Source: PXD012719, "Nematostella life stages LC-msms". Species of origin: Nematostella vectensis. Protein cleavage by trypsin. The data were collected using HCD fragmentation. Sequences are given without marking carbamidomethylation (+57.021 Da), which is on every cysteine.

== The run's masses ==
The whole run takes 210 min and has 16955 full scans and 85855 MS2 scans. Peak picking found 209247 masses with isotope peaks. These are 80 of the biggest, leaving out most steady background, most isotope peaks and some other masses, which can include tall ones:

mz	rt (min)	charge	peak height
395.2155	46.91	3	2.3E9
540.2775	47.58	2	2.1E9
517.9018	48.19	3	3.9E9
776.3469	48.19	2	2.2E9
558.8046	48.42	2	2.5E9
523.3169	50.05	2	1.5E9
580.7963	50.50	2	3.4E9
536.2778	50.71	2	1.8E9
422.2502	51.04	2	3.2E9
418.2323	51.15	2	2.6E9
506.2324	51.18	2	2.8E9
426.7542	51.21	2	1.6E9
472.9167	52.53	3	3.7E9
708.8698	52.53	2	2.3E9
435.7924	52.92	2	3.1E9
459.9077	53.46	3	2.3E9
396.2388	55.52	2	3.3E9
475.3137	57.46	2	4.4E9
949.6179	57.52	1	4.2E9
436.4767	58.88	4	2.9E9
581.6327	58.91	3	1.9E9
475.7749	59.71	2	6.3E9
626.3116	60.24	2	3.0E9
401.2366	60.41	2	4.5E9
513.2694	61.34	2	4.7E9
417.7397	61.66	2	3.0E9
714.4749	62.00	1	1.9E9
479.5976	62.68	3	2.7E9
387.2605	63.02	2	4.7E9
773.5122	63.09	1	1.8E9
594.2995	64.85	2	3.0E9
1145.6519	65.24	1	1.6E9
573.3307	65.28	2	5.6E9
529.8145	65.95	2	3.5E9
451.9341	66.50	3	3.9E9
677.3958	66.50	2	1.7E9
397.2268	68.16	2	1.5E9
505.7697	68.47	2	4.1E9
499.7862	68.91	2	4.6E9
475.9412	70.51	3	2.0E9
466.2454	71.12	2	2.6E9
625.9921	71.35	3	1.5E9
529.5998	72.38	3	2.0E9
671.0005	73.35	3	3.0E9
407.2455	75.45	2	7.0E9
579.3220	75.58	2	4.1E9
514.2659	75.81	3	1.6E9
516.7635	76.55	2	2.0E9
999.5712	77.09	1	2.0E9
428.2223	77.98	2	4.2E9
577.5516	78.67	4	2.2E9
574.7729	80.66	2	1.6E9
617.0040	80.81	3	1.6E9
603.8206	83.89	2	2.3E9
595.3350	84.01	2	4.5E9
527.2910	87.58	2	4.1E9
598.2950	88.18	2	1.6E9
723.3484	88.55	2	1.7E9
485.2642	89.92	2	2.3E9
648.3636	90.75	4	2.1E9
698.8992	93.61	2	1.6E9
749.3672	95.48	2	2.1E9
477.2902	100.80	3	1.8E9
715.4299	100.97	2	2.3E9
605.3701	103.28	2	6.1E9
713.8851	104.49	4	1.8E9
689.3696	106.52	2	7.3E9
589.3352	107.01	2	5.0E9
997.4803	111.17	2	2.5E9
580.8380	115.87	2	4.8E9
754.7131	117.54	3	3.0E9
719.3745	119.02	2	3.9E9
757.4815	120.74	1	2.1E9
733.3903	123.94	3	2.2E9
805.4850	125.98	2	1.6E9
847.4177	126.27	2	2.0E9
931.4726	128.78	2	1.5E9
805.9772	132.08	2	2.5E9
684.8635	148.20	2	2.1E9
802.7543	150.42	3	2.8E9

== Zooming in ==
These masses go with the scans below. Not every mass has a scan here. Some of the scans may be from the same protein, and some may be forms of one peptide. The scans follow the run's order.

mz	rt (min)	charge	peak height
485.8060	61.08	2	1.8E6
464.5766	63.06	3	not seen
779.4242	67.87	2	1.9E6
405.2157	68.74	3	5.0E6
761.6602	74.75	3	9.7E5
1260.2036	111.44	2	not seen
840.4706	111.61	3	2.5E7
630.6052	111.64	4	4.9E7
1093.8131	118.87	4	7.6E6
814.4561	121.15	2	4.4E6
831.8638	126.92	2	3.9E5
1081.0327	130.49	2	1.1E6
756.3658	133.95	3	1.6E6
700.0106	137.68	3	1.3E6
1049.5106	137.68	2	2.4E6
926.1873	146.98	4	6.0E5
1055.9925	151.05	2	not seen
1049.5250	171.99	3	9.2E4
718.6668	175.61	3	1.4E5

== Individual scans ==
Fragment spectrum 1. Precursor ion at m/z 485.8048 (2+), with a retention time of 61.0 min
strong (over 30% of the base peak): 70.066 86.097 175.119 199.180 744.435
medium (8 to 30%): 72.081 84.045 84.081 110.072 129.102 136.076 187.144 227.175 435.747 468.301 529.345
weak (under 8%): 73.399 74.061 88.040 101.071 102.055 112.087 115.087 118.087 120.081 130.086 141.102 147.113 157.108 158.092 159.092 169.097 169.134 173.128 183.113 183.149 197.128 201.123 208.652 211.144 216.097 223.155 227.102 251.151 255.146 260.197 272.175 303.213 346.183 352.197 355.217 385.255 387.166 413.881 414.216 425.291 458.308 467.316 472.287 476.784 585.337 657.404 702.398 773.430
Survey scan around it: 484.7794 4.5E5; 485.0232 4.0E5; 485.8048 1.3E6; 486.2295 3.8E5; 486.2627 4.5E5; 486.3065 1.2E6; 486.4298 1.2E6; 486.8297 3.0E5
Putative peptide: LISQAAVLR [very high, 99%]
Protein: Protein misato homolog 1 (NEMVEDRAFT_v1g247699, A7SVU0)
Assigned peaks:
  72.081 imm. V
  84.045 imm. Q-NH3
  86.097 imm. L/I
  101.071 imm. Q
  112.087 imm. R-NH3
  157.108 y1-H2O
  158.092 y1-NH3
  173.128 int IS-CO
  175.119 y1
  183.113 int IS-H2O
  199.180 a2
  201.123 int IS
  216.097 int SQ
  227.175 b2
  458.308 y4
  529.345 y5
  657.404 y6
  744.435 y7

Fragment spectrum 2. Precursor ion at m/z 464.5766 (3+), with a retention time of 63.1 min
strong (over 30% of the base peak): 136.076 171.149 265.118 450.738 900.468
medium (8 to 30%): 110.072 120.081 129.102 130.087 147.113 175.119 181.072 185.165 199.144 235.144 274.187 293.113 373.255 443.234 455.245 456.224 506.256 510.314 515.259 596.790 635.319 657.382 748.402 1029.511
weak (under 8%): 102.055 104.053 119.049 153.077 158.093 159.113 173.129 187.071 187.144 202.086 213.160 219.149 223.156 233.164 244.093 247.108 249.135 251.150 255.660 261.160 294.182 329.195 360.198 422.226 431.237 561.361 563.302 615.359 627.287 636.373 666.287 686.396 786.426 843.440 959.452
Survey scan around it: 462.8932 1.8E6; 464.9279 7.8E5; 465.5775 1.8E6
Putative peptide: unidentified

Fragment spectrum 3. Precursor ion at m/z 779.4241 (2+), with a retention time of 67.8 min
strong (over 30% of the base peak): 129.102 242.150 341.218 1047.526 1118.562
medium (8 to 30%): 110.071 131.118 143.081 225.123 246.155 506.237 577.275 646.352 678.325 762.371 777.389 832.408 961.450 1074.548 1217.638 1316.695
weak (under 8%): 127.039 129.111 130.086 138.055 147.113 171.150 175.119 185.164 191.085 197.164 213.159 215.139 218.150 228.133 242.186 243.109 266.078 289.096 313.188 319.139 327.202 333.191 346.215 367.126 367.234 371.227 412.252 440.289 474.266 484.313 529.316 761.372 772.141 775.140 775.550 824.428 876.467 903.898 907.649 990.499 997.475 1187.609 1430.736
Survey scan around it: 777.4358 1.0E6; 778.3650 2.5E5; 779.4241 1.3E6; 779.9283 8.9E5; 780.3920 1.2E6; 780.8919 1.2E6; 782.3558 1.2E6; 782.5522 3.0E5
Putative peptide: LQVVAGNVVTACQAK [very high, 99%]
Protein: Inosine-5'-monophosphate dehydrogenase (NEMVEDRAFT_v1g236271, A7REY1)
Assigned peaks:
  129.102 y1-H2O
  130.086 y1-NH3
  147.113 y1
  218.150 y2
  225.123 b2-NH3
  228.133 int QV
  242.150 b2
  243.109 int AGN
  289.096 int CQ
  313.188 int NVV
  327.202 int QVV
  341.218 b3
  371.227 int VVTA
  440.289 b4
  506.237 y4
  577.275 y5
  678.325 y6
  777.389 y7
  876.467 y8
  990.499 y9
  1047.526 y10
  1118.562 y11
  1217.638 y12
  1316.695 y13

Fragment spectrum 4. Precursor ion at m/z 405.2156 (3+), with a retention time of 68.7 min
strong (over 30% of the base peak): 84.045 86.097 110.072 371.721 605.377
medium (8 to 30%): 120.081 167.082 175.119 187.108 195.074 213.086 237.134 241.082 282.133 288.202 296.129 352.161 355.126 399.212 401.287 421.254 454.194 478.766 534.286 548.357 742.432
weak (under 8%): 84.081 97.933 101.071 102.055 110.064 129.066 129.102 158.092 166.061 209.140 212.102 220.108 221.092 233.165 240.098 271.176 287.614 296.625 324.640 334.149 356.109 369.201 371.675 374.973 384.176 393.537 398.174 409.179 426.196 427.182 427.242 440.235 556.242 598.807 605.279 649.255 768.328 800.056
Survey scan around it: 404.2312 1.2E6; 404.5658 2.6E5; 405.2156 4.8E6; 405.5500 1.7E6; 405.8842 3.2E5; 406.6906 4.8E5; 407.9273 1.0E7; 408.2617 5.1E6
Putative peptide: QEDVHGFLLR [very high, 99%]
Protein: Ferrochelatase (NEMVEDRAFT_v1g186132, A7S629)
Assigned peaks:
  84.045 imm. E-H2O
  86.097 imm. L/I
  101.071 a1
  102.055 imm. E
  110.072 imm. H
  120.081 imm. F
  158.092 y1-NH3
  175.119 y1
  209.140 int VH-CO
  237.134 int VH
  240.098 b2-H2O
  241.082 b2-NH3
  271.176 y2-NH3
  288.202 y2
  296.129 b5-H2O++
  296.625 b5-NH3++
  324.640 b6-H2O++
  352.161 int DVH
  355.126 b3-H2O
  356.109 b3-NH3
  371.721 y6++
  398.174 b7-H2O++
  399.212 precursor-H2O+++
  401.287 y3
  421.254 y7++
  454.194 b4-H2O
  478.766 y8++
  534.286 y9-H2O++
  548.357 y4
  605.377 y5
  649.255 b6-NH3
  742.432 y6

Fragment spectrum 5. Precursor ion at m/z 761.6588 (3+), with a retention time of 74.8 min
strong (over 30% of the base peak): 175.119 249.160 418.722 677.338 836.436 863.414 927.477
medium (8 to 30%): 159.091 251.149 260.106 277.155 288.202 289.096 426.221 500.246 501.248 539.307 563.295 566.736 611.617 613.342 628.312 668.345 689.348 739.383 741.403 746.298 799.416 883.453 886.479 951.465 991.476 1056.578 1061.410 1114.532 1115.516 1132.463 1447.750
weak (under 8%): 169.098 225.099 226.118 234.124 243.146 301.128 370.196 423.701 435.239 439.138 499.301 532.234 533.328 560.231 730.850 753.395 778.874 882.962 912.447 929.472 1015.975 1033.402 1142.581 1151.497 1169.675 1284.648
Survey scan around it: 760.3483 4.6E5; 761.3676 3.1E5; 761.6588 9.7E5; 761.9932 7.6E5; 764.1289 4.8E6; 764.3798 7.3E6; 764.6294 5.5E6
Putative peptide: VCYHWNSNACQWNQM(ox)IR [very high, 99%]
Protein: UMOD/GP2/OIT3-like D8C domain-containing protein (NEMVEDRAFT_v1g9145, A7T741)
Assigned peaks:
  159.091 imm. W
  175.119 y1
  260.106 b2
  288.202 y2
  423.701 y6-NH3++
  435.239 y3
  499.301 y4-CH4SO
  532.234 a4
  560.231 b4
  563.295 y4
  566.736 b9++
  613.342 y5-CH4SO
  677.338 y5
  746.298 b5
  799.416 y6-CH4SO
  863.414 y6
  927.477 y7-CH4SO
  991.476 y7
  1061.410 b8
  1132.463 b9
  1151.497 y8

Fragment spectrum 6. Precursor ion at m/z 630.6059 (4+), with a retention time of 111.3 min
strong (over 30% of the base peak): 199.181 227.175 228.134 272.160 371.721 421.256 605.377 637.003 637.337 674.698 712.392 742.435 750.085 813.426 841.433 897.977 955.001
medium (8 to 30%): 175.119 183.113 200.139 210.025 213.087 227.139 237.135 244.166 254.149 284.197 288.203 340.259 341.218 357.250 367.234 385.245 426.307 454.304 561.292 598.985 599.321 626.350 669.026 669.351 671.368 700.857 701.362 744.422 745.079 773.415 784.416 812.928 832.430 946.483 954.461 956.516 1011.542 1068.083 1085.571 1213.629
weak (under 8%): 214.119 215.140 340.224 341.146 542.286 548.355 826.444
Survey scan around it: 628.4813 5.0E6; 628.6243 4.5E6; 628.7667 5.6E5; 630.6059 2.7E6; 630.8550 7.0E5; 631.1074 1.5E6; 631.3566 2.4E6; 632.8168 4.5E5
Relative to scan 4, this peptide measures about 1305.77 Da heavier. Shared peaks include scan 4's y1, y2, y4, y5, y6, y6++ and y7++.
Putative peptide: TGILLLNLGGPEKQEDVHGFLLR [very high, 99%]
Protein: Ferrochelatase (NEMVEDRAFT_v1g186132, A7S629)
Assigned peaks:
  175.119 y1
  199.181 int IL-CO
  200.139 int LN-CO
  227.175 int IL
  228.134 int LN
  237.135 int VH
  244.166 a3
  254.149 b3-H2O
  272.160 b3
  284.197 int GIL
  288.203 y2
  340.259 int ILL
  341.146 int GGPE
  341.218 int LLN
  357.250 a4
  367.234 b4-H2O
  371.721 y6++
  385.245 b4
  421.256 y7++
  454.304 int LLLN
  542.286 y14+++
  548.355 y4
  561.292 y15+++
  598.985 y16+++
  599.321 y16+++ isotope
  605.377 y5
  626.350 precursor-NH3++++
  637.003 y17+++
  637.337 y17+++ isotope
  671.368 y11++
  674.698 y18+++
  712.392 y19+++
  742.435 y6
  750.085 y20+++
  784.416 y13++
  812.928 y14++
  813.426 y14++ isotope
  832.430 y15-H2O++
  841.433 y15++
  897.977 y16++
  946.483 y17-NH3++
  955.001 y17++
  1011.542 y18++
  1068.083 y19++
  1085.571 y9
  1213.629 y10

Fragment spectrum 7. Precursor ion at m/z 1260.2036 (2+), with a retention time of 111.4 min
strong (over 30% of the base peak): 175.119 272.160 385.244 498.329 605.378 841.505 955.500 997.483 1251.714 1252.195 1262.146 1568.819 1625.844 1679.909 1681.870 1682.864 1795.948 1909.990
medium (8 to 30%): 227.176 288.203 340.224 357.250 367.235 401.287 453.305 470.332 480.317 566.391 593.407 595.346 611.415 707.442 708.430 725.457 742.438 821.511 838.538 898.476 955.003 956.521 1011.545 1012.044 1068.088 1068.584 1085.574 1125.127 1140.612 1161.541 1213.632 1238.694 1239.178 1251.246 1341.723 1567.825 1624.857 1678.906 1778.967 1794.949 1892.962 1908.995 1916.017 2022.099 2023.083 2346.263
The same neutral mass as scan 6, in a different charge state and at about the same time. The peaks in common include that scan's y2, y5, y6, y9, y10, y17++, y18++ and y19++.
Putative peptide: TGILLLNLGGPEKQEDVHGFLLR [very high, 99%]
Protein: Ferrochelatase (NEMVEDRAFT_v1g186132, A7S629)
Assigned peaks:
  175.119 y1
  227.176 int IL
  272.160 b3
  288.203 y2
  357.250 a4
  367.235 b4-H2O
  385.244 b4
  401.287 y3
  470.332 a5
  480.317 b5-H2O
  498.329 b5
  593.407 b6-H2O
  605.378 y5
  611.415 b6
  707.442 b7-H2O
  708.430 b7-NH3
  725.457 b7
  742.438 y6
  821.511 b8-NH3
  838.538 b8
  841.505 y7
  955.003 y17++
  1011.545 y18++
  1012.044 y18++ isotope
  1068.088 y19++
  1085.574 y9
  1213.632 y10
  1341.723 y11
  1567.825 y13
  1568.819 y13 isotope
  1624.857 y14
  1678.906 b16
  1679.909 b16 isotope
  1681.870 y15
  1682.864 y15 isotope
  1794.949 y16
  1795.948 y16 isotope
  1908.995 y17
  1909.990 y17 isotope
  2022.099 y18

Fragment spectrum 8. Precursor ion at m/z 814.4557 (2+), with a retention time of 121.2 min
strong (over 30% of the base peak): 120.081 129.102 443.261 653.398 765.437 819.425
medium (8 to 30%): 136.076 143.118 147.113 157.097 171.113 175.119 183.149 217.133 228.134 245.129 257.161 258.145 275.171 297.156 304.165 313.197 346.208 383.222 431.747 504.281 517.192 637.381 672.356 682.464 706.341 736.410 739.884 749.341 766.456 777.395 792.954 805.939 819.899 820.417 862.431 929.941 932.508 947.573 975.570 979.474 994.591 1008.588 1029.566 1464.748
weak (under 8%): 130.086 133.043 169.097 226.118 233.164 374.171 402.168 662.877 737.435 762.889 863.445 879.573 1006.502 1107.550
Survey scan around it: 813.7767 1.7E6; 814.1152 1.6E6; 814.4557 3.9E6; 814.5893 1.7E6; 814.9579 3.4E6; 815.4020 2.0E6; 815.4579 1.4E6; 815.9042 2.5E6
Putative peptide: (carb)-LFSDKDLIPLPAQK [high, 90%]
Protein: Ferrochelatase (NEMVEDRAFT_v1g186132, A7S629)
Assigned peaks:
  120.081 imm. F
  129.102 a1
  130.086 y1-NH3
  147.113 y1
  157.097 b1
  169.097 int PA
  257.161 y2-H2O
  258.145 y2-NH3
  275.171 y2
  297.156 int PAQ
  304.165 b2
  346.208 y3
  443.261 y4
  653.398 y6
  662.877 y12++
  736.410 y13++
  749.341 b6
  805.939 precursor-NH3++
  862.431 b7
  879.573 y8
  994.591 y9

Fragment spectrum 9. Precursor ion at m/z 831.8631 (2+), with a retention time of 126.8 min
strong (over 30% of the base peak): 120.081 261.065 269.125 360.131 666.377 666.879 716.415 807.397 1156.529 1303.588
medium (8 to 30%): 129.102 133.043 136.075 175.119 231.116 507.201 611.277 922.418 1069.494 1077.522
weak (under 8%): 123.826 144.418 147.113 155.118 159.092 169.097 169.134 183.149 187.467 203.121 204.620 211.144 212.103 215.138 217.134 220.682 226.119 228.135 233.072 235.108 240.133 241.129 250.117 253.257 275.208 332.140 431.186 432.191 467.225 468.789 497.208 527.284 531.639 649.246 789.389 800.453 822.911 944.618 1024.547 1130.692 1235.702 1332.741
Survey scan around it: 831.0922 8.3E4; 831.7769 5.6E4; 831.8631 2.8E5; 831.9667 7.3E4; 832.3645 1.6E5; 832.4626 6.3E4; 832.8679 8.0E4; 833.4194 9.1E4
Putative peptide: (carb)-GCVFSFDPVGSYER [high, 90%]
Protein: Proteasome subunit beta (NEMVEDRAFT_v1g191787, A7SNR2)
Assigned peaks:
  120.081 imm. F
  133.043 imm. C(cam)
  136.075 imm. Y
  175.119 y1
  233.072 a2
  235.108 int FS
  261.065 b2
  332.140 a3
  360.131 b3
  467.225 y3
  507.201 b4
  611.277 y5
  789.389 y7-H2O
  807.397 y7
  922.418 y8
  1069.494 y9
  1156.529 y10
  1303.588 y11

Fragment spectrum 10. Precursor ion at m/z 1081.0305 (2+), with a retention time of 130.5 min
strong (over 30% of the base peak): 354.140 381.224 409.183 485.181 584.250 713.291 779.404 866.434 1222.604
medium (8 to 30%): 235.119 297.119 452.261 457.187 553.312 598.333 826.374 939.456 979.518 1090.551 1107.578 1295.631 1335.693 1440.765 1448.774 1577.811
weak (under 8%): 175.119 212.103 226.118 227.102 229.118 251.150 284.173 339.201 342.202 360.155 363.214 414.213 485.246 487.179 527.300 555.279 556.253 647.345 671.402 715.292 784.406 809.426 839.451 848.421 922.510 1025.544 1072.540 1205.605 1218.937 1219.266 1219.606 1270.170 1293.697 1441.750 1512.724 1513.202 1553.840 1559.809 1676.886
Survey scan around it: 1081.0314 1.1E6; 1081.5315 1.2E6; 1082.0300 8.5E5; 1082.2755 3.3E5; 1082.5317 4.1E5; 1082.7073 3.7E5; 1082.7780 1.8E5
Putative peptide: (pyro)-QGQGMVELLDQLSPETAPHK [very high, 99%]
Protein: Ferrochelatase (NEMVEDRAFT_v1g186132, A7S629)
Assigned peaks:
  227.102 int PE
  229.118 int VE
  235.119 int PH
  284.173 y2
  297.119 b3
  342.202 int VEL
  354.140 b4
  363.214 y3-H2O
  381.224 y3
  452.261 y4
  457.187 a5
  485.181 b5
  553.312 y5
  556.253 a6
  584.250 b6
  713.291 b7
  779.404 y7
  826.374 b8
  848.421 y8-H2O
  866.434 y8
  939.456 b9
  979.518 y9
  1090.551 y10-NH3
  1107.578 y10
  1222.604 y11
  1295.631 b12
  1335.693 y12
  1448.774 y13
  1559.809 y14-H2O
  1577.811 y14
  1676.886 y15

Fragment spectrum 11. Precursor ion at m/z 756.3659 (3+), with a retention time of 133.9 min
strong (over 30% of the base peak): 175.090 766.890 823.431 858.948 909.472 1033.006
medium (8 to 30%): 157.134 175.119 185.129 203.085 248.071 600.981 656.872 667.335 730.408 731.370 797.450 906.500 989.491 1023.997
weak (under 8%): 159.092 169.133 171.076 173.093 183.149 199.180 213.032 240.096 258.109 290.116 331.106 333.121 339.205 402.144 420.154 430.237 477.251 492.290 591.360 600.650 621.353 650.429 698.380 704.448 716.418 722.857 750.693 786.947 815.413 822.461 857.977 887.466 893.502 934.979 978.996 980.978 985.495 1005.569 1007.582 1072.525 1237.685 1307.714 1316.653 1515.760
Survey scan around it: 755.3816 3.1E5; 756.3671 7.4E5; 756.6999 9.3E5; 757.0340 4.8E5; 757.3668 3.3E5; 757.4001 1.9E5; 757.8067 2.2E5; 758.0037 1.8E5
Putative peptide: AMSCTAIAQMLSTMLYYRR [very high, 99%]
Protein: Proteasome subunit beta (NEMVEDRAFT_v1g191787, A7SNR2)
Assigned peaks:
  157.134 int AI-CO
  173.093 int TA
  175.090 a2
  175.119 y1
  185.129 int AI
  203.085 b2
  248.071 int SC
  290.116 b3
  333.121 int CTA
  420.154 int SCTA
  477.251 y3-NH3
  667.335 y10++
  722.857 y11-NH3++
  731.370 y11++
  750.693 precursor-NH3+++
  766.890 y12++
  823.431 y13++
  858.948 y14++
  909.472 y15++
  980.978 y16-NH3++
  985.495 y7-NH3
  989.491 y16++
  1023.997 y17-H2O++
  1033.006 y17++
  1072.525 y8-NH3
  1316.653 y10-NH3

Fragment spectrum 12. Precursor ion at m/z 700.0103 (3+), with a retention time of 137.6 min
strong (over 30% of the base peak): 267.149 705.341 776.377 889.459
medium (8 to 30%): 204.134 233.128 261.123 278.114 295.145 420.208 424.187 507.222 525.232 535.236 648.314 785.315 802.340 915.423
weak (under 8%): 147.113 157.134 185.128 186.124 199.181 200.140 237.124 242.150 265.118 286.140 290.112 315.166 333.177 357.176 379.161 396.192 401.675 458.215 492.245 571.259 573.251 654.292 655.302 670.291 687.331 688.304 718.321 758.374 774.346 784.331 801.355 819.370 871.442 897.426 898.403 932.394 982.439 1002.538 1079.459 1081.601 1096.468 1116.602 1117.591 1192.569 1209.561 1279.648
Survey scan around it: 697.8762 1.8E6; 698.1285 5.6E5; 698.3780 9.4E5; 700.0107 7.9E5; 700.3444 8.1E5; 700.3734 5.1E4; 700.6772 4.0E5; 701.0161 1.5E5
Putative peptide: FFPYYTYNILAGLDSEGK [very high, 99%]
Protein: Proteasome subunit beta (NEMVEDRAFT_v1g191787, A7SNR2)
Assigned peaks:
  147.113 y1
  157.134 int LA-CO
  185.128 int LA
  186.124 y2-H2O
  204.134 y2
  233.128 int PY-CO
  237.124 int YT-CO
  242.150 int LAG
  261.123 int PY
  265.118 int YT
  267.149 a2
  278.114 int YN
  286.140 int GLD
  295.145 b2
  315.166 y3-H2O
  333.177 y3
  357.176 int AGLD
  379.161 int TYN
  420.208 y4
  424.187 int PYY
  492.245 int TYNI
  525.232 int PYYT
  535.236 y5
  571.259 int FPYY
  648.314 y6
  687.331 y7-H2O
  688.304 y7-NH3
  705.341 y7
  718.321 b5
  758.374 y8-H2O
  776.377 y8
  801.355 b6-H2O
  802.340 int PYYTYN
  819.370 b6
  871.442 y9-H2O
  889.459 y9
  982.439 b7
  1002.538 y10
  1079.459 b8-NH3
  1096.468 b8
  1116.602 y11
  1209.561 b9
  1279.648 y12

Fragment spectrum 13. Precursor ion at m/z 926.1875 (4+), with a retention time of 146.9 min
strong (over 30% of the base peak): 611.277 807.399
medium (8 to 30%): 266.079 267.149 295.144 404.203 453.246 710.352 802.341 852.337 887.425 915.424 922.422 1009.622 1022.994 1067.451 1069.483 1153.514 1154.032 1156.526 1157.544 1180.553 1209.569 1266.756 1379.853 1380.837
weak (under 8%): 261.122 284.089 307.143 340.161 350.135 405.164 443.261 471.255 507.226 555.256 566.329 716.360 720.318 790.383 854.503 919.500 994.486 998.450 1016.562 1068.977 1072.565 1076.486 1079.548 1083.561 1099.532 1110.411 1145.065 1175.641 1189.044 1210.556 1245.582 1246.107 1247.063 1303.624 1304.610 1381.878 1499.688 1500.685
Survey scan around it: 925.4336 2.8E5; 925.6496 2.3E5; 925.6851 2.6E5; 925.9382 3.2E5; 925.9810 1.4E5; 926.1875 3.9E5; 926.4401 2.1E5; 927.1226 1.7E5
Putative peptide: FFPYYTYNILAGLDSEGKGCVFSFDPVGSYER with an M+3 precursor [high, 90%]
Protein: Proteasome subunit beta (NEMVEDRAFT_v1g191787, A7SNR2)
Assigned peaks:
  261.122 int PY
  267.149 a2
  295.144 b2
  350.135 int SFD
  404.203 y7++
  555.256 b4
  611.277 y5
  710.352 y6
  790.383 y7-NH3
  802.341 int PYYTYN
  807.399 y7
  922.422 y8
  994.486 y27+++
  1069.483 y9
  1153.514 y21++
  1156.526 y10
  1189.044 y22++
  1209.569 b9
  1245.582 y23++
  1304.610 b10-H2O

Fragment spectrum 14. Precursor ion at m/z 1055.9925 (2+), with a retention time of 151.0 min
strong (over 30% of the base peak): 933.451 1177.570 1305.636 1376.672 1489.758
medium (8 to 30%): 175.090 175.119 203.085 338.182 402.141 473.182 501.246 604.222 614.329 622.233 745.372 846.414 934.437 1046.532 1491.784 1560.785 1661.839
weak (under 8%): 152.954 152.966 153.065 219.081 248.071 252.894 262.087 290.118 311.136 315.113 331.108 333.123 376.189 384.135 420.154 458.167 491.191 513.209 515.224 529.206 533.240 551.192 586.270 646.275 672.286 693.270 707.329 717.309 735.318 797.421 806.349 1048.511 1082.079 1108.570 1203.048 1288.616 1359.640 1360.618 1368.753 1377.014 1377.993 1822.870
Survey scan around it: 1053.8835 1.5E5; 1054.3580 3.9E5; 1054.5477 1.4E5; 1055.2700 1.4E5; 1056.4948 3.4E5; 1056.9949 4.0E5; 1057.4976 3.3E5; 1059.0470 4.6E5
Compared with scan 11, the neutral mass is about 156.11 Da lighter. Recurring here: that scan's b2, b3 and y1.
Putative peptide: AMSCTAIAQMLSTMLYYR [very high, 99%]
Protein: Proteasome subunit beta (NEMVEDRAFT_v1g191787, A7SNR2)
Assigned peaks:
  175.090 a2
  175.119 y1
  203.085 b2
  219.081 int MS
  248.071 int SC
  262.087 int CT
  290.118 b3
  315.113 int CTA-H2O
  333.123 int CTA
  338.182 y2
  420.154 int SCTA
  501.246 y3
  551.192 b5
  604.222 b6-H2O
  614.329 y4
  622.233 b6
  717.309 b7-H2O
  735.318 b7
  745.372 y5
  806.349 b8
  846.414 y6
  933.451 y7
  1046.532 y8
  1177.570 y9
  1288.616 y10-NH3
  1305.636 y10
  1359.640 y11-NH3
  1376.672 y11
  1489.758 y12
  1560.785 y13
  1661.839 y14

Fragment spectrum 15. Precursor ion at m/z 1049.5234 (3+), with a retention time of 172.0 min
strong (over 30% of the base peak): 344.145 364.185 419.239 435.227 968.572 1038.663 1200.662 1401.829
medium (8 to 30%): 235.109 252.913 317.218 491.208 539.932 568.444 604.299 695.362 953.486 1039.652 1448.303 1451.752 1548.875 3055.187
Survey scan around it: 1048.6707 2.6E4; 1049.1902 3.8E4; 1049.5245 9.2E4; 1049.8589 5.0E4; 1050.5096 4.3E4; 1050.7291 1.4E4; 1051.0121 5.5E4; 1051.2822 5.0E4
Putative peptide: DIDFLGPEQIDEPLSEFMTPLNDLVVAK with an M+1 precursor [low, 50%] / DIDFLGPEQ(deam)IDEPLSEFMTPLNDLVVAK [very low, 10%] / something unlisted [low, 40%]
Protein: Inosine-5'-monophosphate dehydrogenase (NEMVEDRAFT_v1g236271, A7REY1), if the peptide is right
Assigned peaks, assuming the first:
  317.218 y3
  344.145 b3
  491.208 b4
  604.299 b5
  968.572 y9
  1200.662 y11

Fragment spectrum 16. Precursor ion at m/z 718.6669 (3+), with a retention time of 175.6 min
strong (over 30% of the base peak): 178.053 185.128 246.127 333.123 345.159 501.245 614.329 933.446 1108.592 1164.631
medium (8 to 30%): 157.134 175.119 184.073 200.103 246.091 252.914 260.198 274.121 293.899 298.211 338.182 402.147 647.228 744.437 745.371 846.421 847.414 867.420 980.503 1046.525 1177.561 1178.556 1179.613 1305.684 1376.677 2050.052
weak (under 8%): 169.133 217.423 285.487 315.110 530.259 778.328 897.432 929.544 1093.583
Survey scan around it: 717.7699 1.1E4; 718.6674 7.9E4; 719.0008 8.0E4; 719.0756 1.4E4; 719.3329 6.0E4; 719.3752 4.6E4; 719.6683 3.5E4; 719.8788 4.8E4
Against scan 14, this peptide measures about 43.01 Da heavier. Shared peaks include that scan's y3, y4, y5, y6, y7, y8, y9 and y11. Shifted by that mass: scan 14's b2 to 246.091, b3 to 333.123, b7 to 778.328.
Putative peptide: (carb)-AMSCTAIAQMLSTMLYYR [high, 85%] / something unlisted [very low, 15%]
Protein: Proteasome subunit beta (NEMVEDRAFT_v1g191787, A7SNR2)
Assigned peaks:
  157.134 int AI-CO
  175.119 y1
  185.128 int AI
  200.103 int AQ
  246.091 b2
  315.110 b3-H2O
  333.123 b3
  338.182 y2
  501.245 y3
  614.329 y4
  647.228 b6-H2O
  745.371 y5
  778.328 b7
  846.421 y6
  933.446 y7
  1046.525 y8
  1177.561 y9
  1178.556 y9 isotope
  1376.677 y11

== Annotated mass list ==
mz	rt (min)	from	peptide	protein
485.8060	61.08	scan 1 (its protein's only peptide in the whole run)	LISQAAVLR	Protein misato homolog 1 (A7SVU0) (rests on one peptide)
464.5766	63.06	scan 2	no label	-
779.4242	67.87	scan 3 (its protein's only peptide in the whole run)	LQVVAGNVVTACQAK	Inosine-5'-monophosphate dehydrogenase (A7REY1) (rests on one peptide)
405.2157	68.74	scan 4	QEDVHGFLLR	Ferrochelatase (A7S629)
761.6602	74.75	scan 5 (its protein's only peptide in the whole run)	VCYHWNSNACQWNQM(ox)IR	UMOD/GP2/OIT3-like D8C domain-containing protein (A7T741) (rests on one peptide)
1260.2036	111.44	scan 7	TGILLLNLGGPEKQEDVHGFLLR	Ferrochelatase (A7S629)
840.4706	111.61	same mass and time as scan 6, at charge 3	TGILLLNLGGPEKQEDVHGFLLR	Ferrochelatase (A7S629)
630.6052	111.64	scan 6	TGILLLNLGGPEKQEDVHGFLLR	Ferrochelatase (A7S629)
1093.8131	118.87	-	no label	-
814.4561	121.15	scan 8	(carb)-LFSDKDLIPLPAQK	Ferrochelatase (A7S629)
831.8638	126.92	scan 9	(carb)-GCVFSFDPVGSYER	Proteasome subunit beta (A7SNR2)
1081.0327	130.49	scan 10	(pyro)-QGQGMVELLDQLSPETAPHK	Ferrochelatase (A7S629)
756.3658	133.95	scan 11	AMSCTAIAQMLSTMLYYRR	Proteasome subunit beta (A7SNR2)
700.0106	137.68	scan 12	FFPYYTYNILAGLDSEGK	Proteasome subunit beta (A7SNR2)
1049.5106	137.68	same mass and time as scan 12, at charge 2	FFPYYTYNILAGLDSEGK	Proteasome subunit beta (A7SNR2)
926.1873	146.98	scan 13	FFPYYTYNILAGLDSEGKGCVFSFDPVGSYER with an M+3 precursor	Proteasome subunit beta (A7SNR2)
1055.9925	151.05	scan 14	AMSCTAIAQMLSTMLYYR	Proteasome subunit beta (A7SNR2)
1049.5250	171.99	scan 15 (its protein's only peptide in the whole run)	DIDFLGPEQIDEPLSEFMTPLNDLVVAK with an M+1 precursor (uncertain)	Inosine-5'-monophosphate dehydrogenase (A7REY1), if the peptide is right (rests on one peptide)
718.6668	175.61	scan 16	(carb)-AMSCTAIAQMLSTMLYYR	Proteasome subunit beta (A7SNR2)

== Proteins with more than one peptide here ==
- Scans 4, 6, 7, 8 and 10: 4 peptides of Ferrochelatase (NEMVEDRAFT_v1g186132, A7S629). These scans cover residues 53-89 and 123-142 of its 407 residues.
- Scans 9, 11, 12, 13, 14 and 16: 5 peptides of Proteasome subunit beta (NEMVEDRAFT_v1g191787, A7SNR2). These scans cover residues 98-148 of its 229 residues.